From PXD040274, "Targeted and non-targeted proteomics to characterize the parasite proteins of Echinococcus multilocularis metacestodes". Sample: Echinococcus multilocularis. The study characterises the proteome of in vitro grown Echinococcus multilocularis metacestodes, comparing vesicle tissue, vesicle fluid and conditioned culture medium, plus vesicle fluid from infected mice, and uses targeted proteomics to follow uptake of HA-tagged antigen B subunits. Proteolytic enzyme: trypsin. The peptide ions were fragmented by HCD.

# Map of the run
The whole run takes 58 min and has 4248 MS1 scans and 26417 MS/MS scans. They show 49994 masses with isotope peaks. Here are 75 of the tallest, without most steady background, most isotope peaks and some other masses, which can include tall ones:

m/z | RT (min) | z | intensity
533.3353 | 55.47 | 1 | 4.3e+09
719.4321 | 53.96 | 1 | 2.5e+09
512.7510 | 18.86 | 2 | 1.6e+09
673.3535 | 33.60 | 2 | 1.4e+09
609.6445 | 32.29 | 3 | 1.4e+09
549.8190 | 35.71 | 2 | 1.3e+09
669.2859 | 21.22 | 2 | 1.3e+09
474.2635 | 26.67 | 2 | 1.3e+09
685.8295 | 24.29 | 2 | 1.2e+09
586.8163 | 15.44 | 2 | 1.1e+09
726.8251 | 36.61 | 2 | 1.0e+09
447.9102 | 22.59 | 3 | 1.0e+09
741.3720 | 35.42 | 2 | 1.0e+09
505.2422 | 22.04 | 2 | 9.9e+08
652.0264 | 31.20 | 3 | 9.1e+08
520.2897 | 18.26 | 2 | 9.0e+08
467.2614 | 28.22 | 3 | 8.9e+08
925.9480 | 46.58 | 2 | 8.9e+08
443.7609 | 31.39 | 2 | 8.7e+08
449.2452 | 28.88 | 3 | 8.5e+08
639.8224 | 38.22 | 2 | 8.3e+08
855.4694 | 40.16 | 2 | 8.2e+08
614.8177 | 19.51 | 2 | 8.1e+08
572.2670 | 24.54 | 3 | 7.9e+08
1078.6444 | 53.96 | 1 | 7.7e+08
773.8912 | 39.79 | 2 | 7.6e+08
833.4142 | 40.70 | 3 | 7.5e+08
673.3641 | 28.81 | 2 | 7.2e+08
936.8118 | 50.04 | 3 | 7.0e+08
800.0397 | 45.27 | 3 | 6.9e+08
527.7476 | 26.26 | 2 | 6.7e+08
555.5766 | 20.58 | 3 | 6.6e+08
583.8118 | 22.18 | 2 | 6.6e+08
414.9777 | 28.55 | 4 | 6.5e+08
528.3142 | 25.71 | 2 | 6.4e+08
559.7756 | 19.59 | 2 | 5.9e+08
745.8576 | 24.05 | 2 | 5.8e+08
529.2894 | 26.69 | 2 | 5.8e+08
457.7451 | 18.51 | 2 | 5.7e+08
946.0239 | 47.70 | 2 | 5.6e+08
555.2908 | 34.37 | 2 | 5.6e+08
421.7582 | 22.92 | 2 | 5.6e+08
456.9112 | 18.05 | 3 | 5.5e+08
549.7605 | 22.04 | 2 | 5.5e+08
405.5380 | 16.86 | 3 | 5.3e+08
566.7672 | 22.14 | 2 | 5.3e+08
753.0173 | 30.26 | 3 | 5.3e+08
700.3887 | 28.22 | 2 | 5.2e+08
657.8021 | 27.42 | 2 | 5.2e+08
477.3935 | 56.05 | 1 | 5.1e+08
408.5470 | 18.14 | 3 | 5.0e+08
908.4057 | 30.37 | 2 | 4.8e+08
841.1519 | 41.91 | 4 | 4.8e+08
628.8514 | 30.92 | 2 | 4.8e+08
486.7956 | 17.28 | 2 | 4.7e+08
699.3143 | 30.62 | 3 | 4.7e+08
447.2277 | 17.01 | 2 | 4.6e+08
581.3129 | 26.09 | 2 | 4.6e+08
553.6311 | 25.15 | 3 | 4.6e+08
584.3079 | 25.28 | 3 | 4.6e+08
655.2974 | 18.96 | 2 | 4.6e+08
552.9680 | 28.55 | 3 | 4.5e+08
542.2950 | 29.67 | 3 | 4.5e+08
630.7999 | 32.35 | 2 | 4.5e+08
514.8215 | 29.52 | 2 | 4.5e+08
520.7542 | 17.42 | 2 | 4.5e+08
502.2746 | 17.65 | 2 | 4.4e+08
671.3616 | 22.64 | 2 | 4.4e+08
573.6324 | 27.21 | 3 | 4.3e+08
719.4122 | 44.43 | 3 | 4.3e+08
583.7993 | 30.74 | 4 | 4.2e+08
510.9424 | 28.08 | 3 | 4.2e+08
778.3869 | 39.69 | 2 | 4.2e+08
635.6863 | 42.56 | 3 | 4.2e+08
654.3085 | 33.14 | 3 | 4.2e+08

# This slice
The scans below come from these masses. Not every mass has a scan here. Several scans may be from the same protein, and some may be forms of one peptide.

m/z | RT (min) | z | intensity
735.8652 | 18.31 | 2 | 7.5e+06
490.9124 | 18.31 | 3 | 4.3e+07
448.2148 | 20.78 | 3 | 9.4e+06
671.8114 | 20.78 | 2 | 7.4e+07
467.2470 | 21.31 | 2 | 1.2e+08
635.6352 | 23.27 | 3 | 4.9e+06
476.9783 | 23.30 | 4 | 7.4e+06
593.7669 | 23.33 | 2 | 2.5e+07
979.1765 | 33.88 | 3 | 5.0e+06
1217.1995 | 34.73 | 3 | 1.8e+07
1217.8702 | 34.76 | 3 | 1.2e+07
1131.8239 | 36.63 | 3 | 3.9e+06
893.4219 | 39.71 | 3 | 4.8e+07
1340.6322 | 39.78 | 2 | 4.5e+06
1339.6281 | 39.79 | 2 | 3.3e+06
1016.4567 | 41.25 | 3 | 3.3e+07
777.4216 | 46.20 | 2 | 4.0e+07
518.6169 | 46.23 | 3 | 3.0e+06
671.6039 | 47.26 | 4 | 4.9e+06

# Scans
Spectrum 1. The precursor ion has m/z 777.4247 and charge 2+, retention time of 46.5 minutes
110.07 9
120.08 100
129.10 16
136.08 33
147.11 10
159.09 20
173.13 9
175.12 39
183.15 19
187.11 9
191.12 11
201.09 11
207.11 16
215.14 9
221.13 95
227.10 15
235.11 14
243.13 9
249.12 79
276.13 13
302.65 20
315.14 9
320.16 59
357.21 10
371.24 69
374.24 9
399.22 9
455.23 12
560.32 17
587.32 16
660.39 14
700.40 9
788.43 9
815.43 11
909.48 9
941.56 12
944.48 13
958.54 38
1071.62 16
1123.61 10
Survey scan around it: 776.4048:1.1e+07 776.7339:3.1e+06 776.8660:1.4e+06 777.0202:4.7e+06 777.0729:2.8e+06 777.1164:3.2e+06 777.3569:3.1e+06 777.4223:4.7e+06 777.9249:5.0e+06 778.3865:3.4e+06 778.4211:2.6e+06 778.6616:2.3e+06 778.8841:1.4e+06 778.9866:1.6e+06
Top hit: TFAYIGLDLWQVK
P(correct): 99%
Source protein: Calreticulin (A0A068YA41)
Ions assigned:
120.08 → F immonium
129.10 → y1-H2O
136.08 → Y immonium
147.11 → y1
159.09 → W immonium
207.11 → internal AY-CO
221.13 → a2
235.11 → internal AY
249.12 → b2
315.14 → internal WQ
320.16 → b3
357.21 → y3-NH3
374.24 → y3
399.22 → internal IGLD
560.32 → y4
788.43 → y6
958.54 → y8
1071.62 → y9

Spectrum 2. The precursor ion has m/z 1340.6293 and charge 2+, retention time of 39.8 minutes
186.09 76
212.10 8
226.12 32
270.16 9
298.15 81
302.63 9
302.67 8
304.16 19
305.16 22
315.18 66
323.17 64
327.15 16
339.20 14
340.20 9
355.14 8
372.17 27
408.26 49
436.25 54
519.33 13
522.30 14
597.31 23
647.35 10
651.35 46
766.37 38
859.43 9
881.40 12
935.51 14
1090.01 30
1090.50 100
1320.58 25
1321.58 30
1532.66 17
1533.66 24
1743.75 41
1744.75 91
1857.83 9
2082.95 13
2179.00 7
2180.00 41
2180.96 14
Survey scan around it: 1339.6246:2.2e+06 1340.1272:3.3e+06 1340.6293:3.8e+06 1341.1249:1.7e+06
Top hit: GQWKPPQIPN(+0.98)PDYFEDDELYAR with an M+1 precursor
P(correct): 70%
Next best: GQWKPPQIPNPDYFEDDELYAR with an M+2 precursor 20%
Deamidation and a 13C precursor both add about 1 Da.
Source protein: Calreticulin (A0A068YA41)
Ions assigned, taking the likeliest candidate:
186.09 → b2
226.12 → internal PQ
315.18 → internal WK
323.17 → internal PPQ
339.20 → internal PQI
355.14 → b3-NH3
372.17 → b3
436.25 → internal PPQI
522.30 → y4
597.31 → b5
651.35 → y5
766.37 → y6
881.40 → y7
935.51 → b8
1090.50 → y18 2+
1320.58 → y10
1321.58 → y10 isotope
1532.66 → y12
1533.66 → y12 isotope
1744.75 → y14
1857.83 → y15
2082.95 → y17
2180.00 → y18

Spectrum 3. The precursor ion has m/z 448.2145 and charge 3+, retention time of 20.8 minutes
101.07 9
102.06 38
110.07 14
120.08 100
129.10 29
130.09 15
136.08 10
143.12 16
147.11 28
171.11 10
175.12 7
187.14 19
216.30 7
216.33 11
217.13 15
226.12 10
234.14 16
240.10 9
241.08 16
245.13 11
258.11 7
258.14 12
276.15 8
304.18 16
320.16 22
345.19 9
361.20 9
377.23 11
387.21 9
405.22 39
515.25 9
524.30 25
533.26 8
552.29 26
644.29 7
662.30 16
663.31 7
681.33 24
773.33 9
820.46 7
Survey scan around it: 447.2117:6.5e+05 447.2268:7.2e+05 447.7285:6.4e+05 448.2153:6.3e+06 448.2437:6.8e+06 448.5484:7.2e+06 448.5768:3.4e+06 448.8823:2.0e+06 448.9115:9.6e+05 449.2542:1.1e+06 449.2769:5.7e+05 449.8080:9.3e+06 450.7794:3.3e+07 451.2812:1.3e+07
Top hit: RFTFEEEQEK
P(correct): 99%
Source protein: Calreticulin (A0A068YA41)
Ions assigned:
101.07 → Q immonium
102.06 → E immonium
120.08 → F immonium
129.10 → y1-H2O
130.09 → y1-NH3
147.11 → y1
240.10 → internal EQ-H2O
258.11 → internal EQ
258.14 → y2-H2O
276.15 → y2
304.18 → b2
377.23 → a3
387.21 → b3-H2O
405.22 → b3
515.25 → y4-H2O
524.30 → a4
533.26 → y4
552.29 → b4
644.29 → y5-H2O
662.30 → y5
681.33 → b5
773.33 → y6-H2O

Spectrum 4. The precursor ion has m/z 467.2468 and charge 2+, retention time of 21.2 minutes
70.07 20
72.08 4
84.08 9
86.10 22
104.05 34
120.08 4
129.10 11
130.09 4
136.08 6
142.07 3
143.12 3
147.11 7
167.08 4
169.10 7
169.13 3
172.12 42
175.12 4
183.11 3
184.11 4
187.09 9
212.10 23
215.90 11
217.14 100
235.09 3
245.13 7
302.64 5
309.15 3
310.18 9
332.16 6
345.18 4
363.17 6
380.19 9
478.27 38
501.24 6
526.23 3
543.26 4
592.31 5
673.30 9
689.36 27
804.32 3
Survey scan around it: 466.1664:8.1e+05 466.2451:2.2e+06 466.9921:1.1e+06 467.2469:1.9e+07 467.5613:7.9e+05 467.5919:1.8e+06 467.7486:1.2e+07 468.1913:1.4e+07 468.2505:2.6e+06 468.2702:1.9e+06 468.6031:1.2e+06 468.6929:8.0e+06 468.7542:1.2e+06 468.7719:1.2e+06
Top hit: MIPNPAYK
P(correct): 99%
Source protein: Calreticulin (A0A068YA41)
Ions assigned:
70.07 → P immonium
84.08 → K-NH3 immonium
86.10 → L/I immonium
104.05 → M immonium
129.10 → y1-H2O
130.09 → y1-NH3
136.08 → Y immonium
147.11 → y1
169.10 → internal PA
184.11 → internal PN-CO
212.10 → internal PN
217.14 → a2
245.13 → b2
309.15 → internal PNP
310.18 → y2
332.16 → internal PAY
345.18 → y6 2+
380.19 → internal PNPA
478.27 → y4
543.26 → internal PNPAY
592.31 → y5
689.36 → y6

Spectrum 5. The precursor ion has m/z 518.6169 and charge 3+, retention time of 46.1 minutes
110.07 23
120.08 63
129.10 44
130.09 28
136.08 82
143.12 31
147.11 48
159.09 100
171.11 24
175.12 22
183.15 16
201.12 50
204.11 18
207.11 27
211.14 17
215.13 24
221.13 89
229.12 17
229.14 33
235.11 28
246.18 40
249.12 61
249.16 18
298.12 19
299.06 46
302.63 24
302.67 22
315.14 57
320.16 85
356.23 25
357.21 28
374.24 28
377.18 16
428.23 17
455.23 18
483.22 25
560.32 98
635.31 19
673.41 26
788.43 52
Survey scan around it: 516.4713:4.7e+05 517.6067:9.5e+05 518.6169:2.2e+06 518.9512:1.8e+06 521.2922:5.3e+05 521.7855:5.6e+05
The same neutral mass as scan 1, in a different charge state and at about the same time. Shared peaks include scan 1's b2, b3, y1, y3, y4 and y6.
Top hit: TFAYIGLDLWQVK
P(correct): 99%
Source protein: Calreticulin (A0A068YA41)
Ions assigned:
120.08 → F immonium
129.10 → y1-H2O
130.09 → y1-NH3
136.08 → Y immonium
143.12 → internal IG-CO
147.11 → y1
159.09 → W immonium
171.11 → internal IG
201.12 → internal LD-CO
207.11 → internal AY-CO
221.13 → a2
229.12 → internal LD
235.11 → internal AY
246.18 → y2
249.12 → b2
315.14 → internal WQ
320.16 → b3
356.23 → y3-H2O
357.21 → y3-NH3
374.24 → y3
428.23 → internal LWQ
455.23 → a4
483.22 → b4
560.32 → y4
635.31 → b6-H2O
673.41 → y5
788.43 → y6

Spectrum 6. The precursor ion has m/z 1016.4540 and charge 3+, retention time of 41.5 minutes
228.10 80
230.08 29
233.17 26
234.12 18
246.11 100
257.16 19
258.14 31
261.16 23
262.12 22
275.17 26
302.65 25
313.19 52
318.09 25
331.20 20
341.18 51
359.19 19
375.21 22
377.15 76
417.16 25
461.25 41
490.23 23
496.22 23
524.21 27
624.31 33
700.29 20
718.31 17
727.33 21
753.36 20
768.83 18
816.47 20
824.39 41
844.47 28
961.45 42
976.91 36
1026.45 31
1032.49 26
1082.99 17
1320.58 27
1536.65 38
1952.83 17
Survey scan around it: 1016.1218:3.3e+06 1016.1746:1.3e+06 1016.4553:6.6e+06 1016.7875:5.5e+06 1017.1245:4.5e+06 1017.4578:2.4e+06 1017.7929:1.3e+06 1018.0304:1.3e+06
Top hit: SGTIFDNFIVSDDVSEC(+57.02)QAHAEYWQK with an M+1 precursor
P(correct): 85%
Next best: SGTIFDN(+0.98)FIVSDDVSEC(+57.02)QAHAEYWQK 15%
Deamidation and a 13C precursor both add about 1 Da.
Source protein: Calreticulin (A0A068YA41)
Ions assigned, taking the likeliest candidate:
228.10 → b3-H2O
230.08 → internal DN
233.17 → internal IF-CO
234.12 → internal NF-CO
246.11 → b3
257.16 → y2-H2O
258.14 → y2-NH3
261.16 → internal IF
262.12 → internal NF
275.17 → y2
318.09 → internal SDD
331.20 → a4
341.18 → b4-H2O
359.19 → b4
377.15 → internal FDN
417.16 → internal VSDD
461.25 → y3
524.21 → internal FDNF
624.31 → y4
718.31 → b7-NH3
753.36 → y5
768.83 → y12 2+
824.39 → y6
961.45 → y7
976.91 → y16 2+
1026.45 → y17 2+
1032.49 → y8
1082.99 → y18 2+
1320.58 → y10
1536.65 → y12

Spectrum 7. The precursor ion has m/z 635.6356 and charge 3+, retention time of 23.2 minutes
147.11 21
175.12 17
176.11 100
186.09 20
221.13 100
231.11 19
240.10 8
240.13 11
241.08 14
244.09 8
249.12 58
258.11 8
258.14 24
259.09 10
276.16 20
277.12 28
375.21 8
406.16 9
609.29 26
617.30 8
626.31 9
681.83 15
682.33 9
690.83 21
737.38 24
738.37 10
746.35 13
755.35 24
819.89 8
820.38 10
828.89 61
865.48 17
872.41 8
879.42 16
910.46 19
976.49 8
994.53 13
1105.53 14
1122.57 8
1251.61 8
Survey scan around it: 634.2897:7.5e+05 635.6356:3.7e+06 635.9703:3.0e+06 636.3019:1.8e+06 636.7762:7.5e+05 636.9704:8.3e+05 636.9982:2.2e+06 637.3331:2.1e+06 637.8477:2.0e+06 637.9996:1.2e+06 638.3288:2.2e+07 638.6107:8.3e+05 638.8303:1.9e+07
Top hit: FTFEEEQEKKGFEEK
P(correct): 99%
Source protein: Calreticulin (A0A068YA41)
Ions assigned:
147.11 → y1
221.13 → a2
231.11 → b2-H2O
240.10 → internal EQ-H2O
249.12 → b2
258.11 → internal EQ
258.14 → y2-H2O
276.16 → y2
277.12 → internal FE
406.16 → internal FEE
609.29 → y5
617.30 → y10-H2O 2+
626.31 → y10 2+
681.83 → y11-H2O 2+
682.33 → y11-NH3 2+
690.83 → y11 2+
737.38 → y6
746.35 → y12-H2O 2+
755.35 → y12 2+
819.89 → y13-H2O 2+
820.38 → y13-NH3 2+
828.89 → y13 2+
865.48 → y7
879.42 → y14 2+
994.53 → y8
1122.57 → y9
1251.61 → y10

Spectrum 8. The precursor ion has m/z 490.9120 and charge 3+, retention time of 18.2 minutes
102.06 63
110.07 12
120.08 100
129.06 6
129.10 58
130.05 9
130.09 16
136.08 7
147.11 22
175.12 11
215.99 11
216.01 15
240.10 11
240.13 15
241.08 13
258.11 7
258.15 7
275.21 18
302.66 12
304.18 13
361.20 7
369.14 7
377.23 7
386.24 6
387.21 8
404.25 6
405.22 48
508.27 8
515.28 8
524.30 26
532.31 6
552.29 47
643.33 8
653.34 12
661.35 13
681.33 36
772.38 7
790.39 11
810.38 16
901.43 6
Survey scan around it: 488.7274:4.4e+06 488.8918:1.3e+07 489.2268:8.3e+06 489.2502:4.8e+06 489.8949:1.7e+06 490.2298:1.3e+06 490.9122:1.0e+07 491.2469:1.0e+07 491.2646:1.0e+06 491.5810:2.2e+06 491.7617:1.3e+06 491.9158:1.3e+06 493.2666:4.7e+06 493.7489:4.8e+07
Against scan 3, the neutral mass is about 128.09 Da heavier. The peaks in common include scan 3's b2, b3, b4, b5 and y1. Moved by the same mass: that scan's y2 to 404.25 (y3 here), y4 to 661.35 (y5 here), y5 to 790.39 (y6 here).
Top hit: RFTFEEEQEKK
P(correct): 99%
Source protein: Calreticulin (A0A068YA41)
Ions assigned:
102.06 → E immonium
120.08 → F immonium
129.10 → y1-H2O
130.09 → y1-NH3
147.11 → y1
240.10 → internal EQ-H2O
258.11 → internal EQ
258.15 → y4-NH3 2+
275.21 → y2
304.18 → b2
377.23 → a3
386.24 → y3-H2O
387.21 → b3-H2O
404.25 → y3
405.22 → b3
515.28 → y4-NH3
524.30 → a4
532.31 → y4
552.29 → b4
643.33 → y5-H2O
653.34 → a5
661.35 → y5
681.33 → b5
772.38 → y6-H2O
790.39 → y6
810.38 → b6
901.43 → y7-H2O

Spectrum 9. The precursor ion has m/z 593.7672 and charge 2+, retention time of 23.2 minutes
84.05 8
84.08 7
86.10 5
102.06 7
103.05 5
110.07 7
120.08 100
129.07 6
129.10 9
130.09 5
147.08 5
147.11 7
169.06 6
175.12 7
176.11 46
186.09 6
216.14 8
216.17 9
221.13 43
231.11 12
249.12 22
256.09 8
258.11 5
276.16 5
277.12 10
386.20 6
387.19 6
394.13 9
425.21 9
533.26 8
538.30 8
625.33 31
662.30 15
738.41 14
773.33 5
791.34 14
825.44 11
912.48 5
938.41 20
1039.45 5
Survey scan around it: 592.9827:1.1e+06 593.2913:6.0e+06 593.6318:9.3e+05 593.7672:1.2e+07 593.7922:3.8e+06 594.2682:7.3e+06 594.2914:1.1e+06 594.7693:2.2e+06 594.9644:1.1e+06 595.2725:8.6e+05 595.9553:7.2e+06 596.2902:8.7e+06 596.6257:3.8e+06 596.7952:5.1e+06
Relative to scan 3, the neutral mass is about 156.10 Da lighter. Shared peaks include scan 3's y1, y2, y4 and y5. Shifted by that mass: scan 3's b3 to 249.12 (b2 here).
Top hit: FTFEEEQEK
P(correct): 99%
Source protein: Calreticulin (A0A068YA41)
Ions assigned:
84.05 → E-H2O immonium
84.08 → K-NH3 immonium
102.06 → E immonium
120.08 → F immonium
129.10 → y1-H2O
130.09 → y1-NH3
147.11 → y1
221.13 → a2
231.11 → b2-H2O
249.12 → b2
258.11 → internal EQ
276.16 → y2
277.12 → internal FE
386.20 → y3-H2O
387.19 → y3-NH3
533.26 → y4
662.30 → y5
773.33 → y6-H2O
791.34 → y6
938.41 → y7
1039.45 → y8
Another precursor seems to contribute: EGSSSLSLYSR [z=2] - y1 175.12, y3 425.21, y4 538.30, y5 625.33, y6 738.41, y7 825.44, y8 912.48

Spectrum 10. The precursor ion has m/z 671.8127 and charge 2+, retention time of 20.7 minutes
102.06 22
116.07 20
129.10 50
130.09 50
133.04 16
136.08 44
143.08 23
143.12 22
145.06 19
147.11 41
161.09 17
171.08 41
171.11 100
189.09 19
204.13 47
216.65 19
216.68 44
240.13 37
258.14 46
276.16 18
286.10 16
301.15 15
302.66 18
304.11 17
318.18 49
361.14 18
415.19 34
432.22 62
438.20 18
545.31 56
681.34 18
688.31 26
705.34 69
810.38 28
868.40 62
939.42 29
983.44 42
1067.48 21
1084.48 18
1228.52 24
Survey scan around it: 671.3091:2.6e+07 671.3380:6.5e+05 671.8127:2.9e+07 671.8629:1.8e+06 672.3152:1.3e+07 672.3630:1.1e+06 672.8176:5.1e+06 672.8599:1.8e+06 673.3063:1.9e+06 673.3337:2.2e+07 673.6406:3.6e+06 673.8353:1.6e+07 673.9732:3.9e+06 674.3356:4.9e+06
The same neutral mass as scan 3, in a different charge state and at about the same time. Recurring here: that scan's b5, y1 and y2.
Top hit: RFTFEEEQEK
P(correct): 90%
Source protein: Calreticulin (A0A068YA41)
Ions assigned:
102.06 → E immonium
129.10 → y1-H2O
130.09 → y1-NH3
147.11 → y1
258.14 → y2-H2O
276.16 → y2
681.34 → b5
810.38 → b6
939.42 → b7
1067.48 → b8
Another precursor seems to contribute: LGSTDYC(+57.02)LNNGK [z=2] - b2 171.11, y2 204.13, y3 318.18, y4 432.22, y5 545.31, y6 705.34, y7 868.40, y9 1084.48, y11 1228.52

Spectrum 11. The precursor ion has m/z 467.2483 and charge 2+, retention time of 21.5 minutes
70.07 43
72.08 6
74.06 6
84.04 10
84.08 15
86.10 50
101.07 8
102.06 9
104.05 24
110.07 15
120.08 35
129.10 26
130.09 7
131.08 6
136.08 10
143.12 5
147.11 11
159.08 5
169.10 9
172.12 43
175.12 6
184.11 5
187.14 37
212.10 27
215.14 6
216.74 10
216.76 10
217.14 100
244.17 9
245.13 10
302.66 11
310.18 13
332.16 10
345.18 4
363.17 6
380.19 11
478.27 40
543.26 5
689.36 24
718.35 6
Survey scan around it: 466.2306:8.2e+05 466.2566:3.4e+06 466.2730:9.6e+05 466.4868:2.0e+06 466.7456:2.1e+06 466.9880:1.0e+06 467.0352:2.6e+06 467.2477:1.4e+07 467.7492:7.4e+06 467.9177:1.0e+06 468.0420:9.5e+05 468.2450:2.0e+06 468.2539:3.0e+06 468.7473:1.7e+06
Same precursor as scan 4 and at about the same time. The peaks in common include scan 4's b2, y1, y2, y4, y6 and y6 2+.
Top hit: MIPNPAYK
P(correct): 95%
Source protein: Calreticulin (A0A068YA41)
Ions assigned:
70.07 → P immonium
84.08 → K-NH3 immonium
86.10 → L/I immonium
104.05 → M immonium
129.10 → y1-H2O
130.09 → y1-NH3
136.08 → Y immonium
147.11 → y1
169.10 → internal PA
184.11 → internal PN-CO
212.10 → internal PN
217.14 → a2
245.13 → b2
310.18 → y2
332.16 → internal PAY
345.18 → y6 2+
380.19 → internal PNPA
478.27 → y4
543.26 → internal PNPAY
689.36 → y6

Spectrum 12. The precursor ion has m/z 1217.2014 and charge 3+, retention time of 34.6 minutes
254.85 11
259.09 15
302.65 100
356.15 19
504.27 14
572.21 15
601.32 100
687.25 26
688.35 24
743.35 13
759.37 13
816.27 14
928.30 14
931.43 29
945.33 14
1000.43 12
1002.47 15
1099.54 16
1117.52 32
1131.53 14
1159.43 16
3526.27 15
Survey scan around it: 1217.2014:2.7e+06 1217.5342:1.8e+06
Top hit: EKESSTVENLPEESEDEEVDLEEAGDASPKDEL with an M+1 precursor
P(correct): 90%
Source protein: Calreticulin (A0A068YA41)
Ions assigned:
259.09 → internal EE
356.15 → internal PEE
504.27 → y4
601.32 → y5
687.25 → internal PEESED
688.35 → y6
743.35 → b7-H2O
759.37 → y7
931.43 → y9
1002.47 → y10
1099.54 → b10-H2O
1117.52 → b10
1131.53 → y11

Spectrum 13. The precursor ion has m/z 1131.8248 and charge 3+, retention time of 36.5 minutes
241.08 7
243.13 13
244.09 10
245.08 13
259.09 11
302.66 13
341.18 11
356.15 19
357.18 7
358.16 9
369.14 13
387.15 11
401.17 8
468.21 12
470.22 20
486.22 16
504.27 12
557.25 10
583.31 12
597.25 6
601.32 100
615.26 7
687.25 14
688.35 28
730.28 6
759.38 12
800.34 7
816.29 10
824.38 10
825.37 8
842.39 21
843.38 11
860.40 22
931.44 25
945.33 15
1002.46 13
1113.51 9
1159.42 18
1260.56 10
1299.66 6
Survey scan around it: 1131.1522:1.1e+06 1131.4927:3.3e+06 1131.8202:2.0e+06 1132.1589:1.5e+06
Top hit: ESSTVENLPEESEDEEVDLEEAGDASPKDEL with an M+2 precursor
P(correct): 90%
Source protein: Calreticulin (A0A068YA41)
Ions assigned:
241.08 → internal EE-H2O
243.13 → y2-H2O
244.09 → internal EN
245.08 → internal ED
259.09 → internal EE
341.18 → internal PKD
356.15 → internal PEE
357.18 → internal ENL
358.16 → y3-H2O
387.15 → b4-H2O
470.22 → internal PKDE
486.22 → b5-H2O
504.27 → y4
557.25 → y11-H2O 2+
583.31 → y5-H2O
601.32 → y5
615.26 → b6-H2O
687.25 → internal PEESED
688.35 → y6
730.28 → b7-NH3
759.38 → y7
842.39 → b8-H2O
843.38 → b8-NH3
860.40 → b8
931.44 → y9
1002.46 → y10
1113.51 → y11-H2O
1260.56 → y12

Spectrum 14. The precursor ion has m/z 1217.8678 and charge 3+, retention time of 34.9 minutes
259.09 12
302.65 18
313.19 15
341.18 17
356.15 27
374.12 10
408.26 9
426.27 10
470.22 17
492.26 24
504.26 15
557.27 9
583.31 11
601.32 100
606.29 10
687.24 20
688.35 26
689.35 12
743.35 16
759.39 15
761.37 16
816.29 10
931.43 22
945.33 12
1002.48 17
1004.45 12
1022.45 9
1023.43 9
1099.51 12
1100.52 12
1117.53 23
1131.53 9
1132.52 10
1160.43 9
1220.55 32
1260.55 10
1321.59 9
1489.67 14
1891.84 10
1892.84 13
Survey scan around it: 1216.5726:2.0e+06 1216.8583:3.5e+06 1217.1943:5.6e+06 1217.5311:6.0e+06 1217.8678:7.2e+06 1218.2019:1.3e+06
Top hit: EKESSTVENLPEESEDEEVDLEEAGDASPKDEL with an M+3 precursor
P(correct): 90%
Source protein: Calreticulin (A0A068YA41)
Ions assigned:
259.09 → internal EE
313.19 → internal SPK
341.18 → internal PKD
356.15 → internal PEE
374.12 → internal EDE
470.22 → internal PKDE
504.26 → y4
583.31 → y5-H2O
601.32 → y5
687.24 → internal PEESED
688.35 → y6
743.35 → b7-H2O
759.39 → y7
761.37 → b7
931.43 → y9
1002.48 → y10
1004.45 → b9
1100.52 → b10-NH3
1117.53 → b10
1131.53 → y11
1132.52 → y11 isotope
1260.55 → y12

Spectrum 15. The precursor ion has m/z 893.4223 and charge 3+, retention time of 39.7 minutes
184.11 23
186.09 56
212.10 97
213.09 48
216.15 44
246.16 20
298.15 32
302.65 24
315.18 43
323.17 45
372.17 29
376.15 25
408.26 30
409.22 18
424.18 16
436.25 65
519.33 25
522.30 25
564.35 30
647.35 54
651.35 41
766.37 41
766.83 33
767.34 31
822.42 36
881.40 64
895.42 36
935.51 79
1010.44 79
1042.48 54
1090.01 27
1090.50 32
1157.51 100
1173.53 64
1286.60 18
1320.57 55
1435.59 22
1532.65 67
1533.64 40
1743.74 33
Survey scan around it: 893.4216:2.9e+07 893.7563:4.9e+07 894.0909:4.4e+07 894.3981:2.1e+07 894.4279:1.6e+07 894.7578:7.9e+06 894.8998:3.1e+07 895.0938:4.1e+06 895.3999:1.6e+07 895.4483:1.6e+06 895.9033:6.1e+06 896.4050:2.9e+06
Top hit: GQWKPPQIPNPDYFEDDELYAR
P(correct): 99%
Source protein: Calreticulin (A0A068YA41)
Ions assigned:
184.11 → internal PN-CO
186.09 → b2
212.10 → internal PN
213.09 → internal PD
246.16 → y2
315.18 → internal WK
323.17 → internal PPQ
372.17 → b3
376.15 → internal PDY
409.22 → y3
424.18 → internal PNPD
436.25 → internal PPQI
522.30 → y4
647.35 → internal PPQIPN
651.35 → y5
766.37 → y6
766.83 → y12 2+
822.42 → b7
881.40 → y7
935.51 → b8
1010.44 → y8
1090.01 → y18 2+
1157.51 → y9
1320.57 → y10
1435.59 → y11
1532.65 → y12
1743.74 → y14
Another precursor seems to contribute: TNDGNLMFTEDDFLR [z=2] - y7 895.42, y8 1042.48, y9 1173.53, y10 1286.60

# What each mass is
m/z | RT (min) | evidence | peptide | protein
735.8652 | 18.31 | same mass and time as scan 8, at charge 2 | RFTFEEEQEKK | Calreticulin (A0A068YA41)
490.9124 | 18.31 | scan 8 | RFTFEEEQEKK | Calreticulin (A0A068YA41)
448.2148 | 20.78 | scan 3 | RFTFEEEQEK | Calreticulin (A0A068YA41)
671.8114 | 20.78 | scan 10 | RFTFEEEQEK | Calreticulin (A0A068YA41)
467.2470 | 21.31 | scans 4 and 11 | MIPNPAYK | Calreticulin (A0A068YA41)
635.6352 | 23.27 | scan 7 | FTFEEEQEKKGFEEK | Calreticulin (A0A068YA41)
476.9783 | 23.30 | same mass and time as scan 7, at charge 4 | FTFEEEQEKKGFEEK | Calreticulin (A0A068YA41)
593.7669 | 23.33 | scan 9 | FTFEEEQEK | Calreticulin (A0A068YA41)
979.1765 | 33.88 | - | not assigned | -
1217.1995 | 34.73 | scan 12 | EKESSTVENLPEESEDEEVDLEEAGDASPKDEL with an M+1 precursor | Calreticulin (A0A068YA41)
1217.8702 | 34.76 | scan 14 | EKESSTVENLPEESEDEEVDLEEAGDASPKDEL with an M+3 precursor | Calreticulin (A0A068YA41)
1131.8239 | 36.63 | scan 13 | ESSTVENLPEESEDEEVDLEEAGDASPKDEL with an M+2 precursor | Calreticulin (A0A068YA41)
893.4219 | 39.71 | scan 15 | GQWKPPQIPNPDYFEDDELYAR | Calreticulin (A0A068YA41)
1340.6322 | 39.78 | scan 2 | GQWKPPQIPN(+0.98)PDYFEDDELYAR with an M+1 precursor (uncertain) | Calreticulin (A0A068YA41)
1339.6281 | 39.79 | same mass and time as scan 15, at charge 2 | GQWKPPQIPNPDYFEDDELYAR | Calreticulin (A0A068YA41)
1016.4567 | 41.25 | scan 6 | SGTIFDNFIVSDDVSEC(+57.02)QAHAEYWQK with an M+1 precursor | Calreticulin (A0A068YA41)
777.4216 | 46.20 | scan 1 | TFAYIGLDLWQVK | Calreticulin (A0A068YA41)
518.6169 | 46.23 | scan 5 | TFAYIGLDLWQVK | Calreticulin (A0A068YA41)
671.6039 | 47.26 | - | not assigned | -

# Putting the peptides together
- Scans 1, 2, 3, 4, 5, 6, 7, 8, 9, 10, 11, 12, 13, 14 and 15: 10 peptides of Calreticulin (A0A068YA41). These scans cover residues 278-395 of its 395 residues.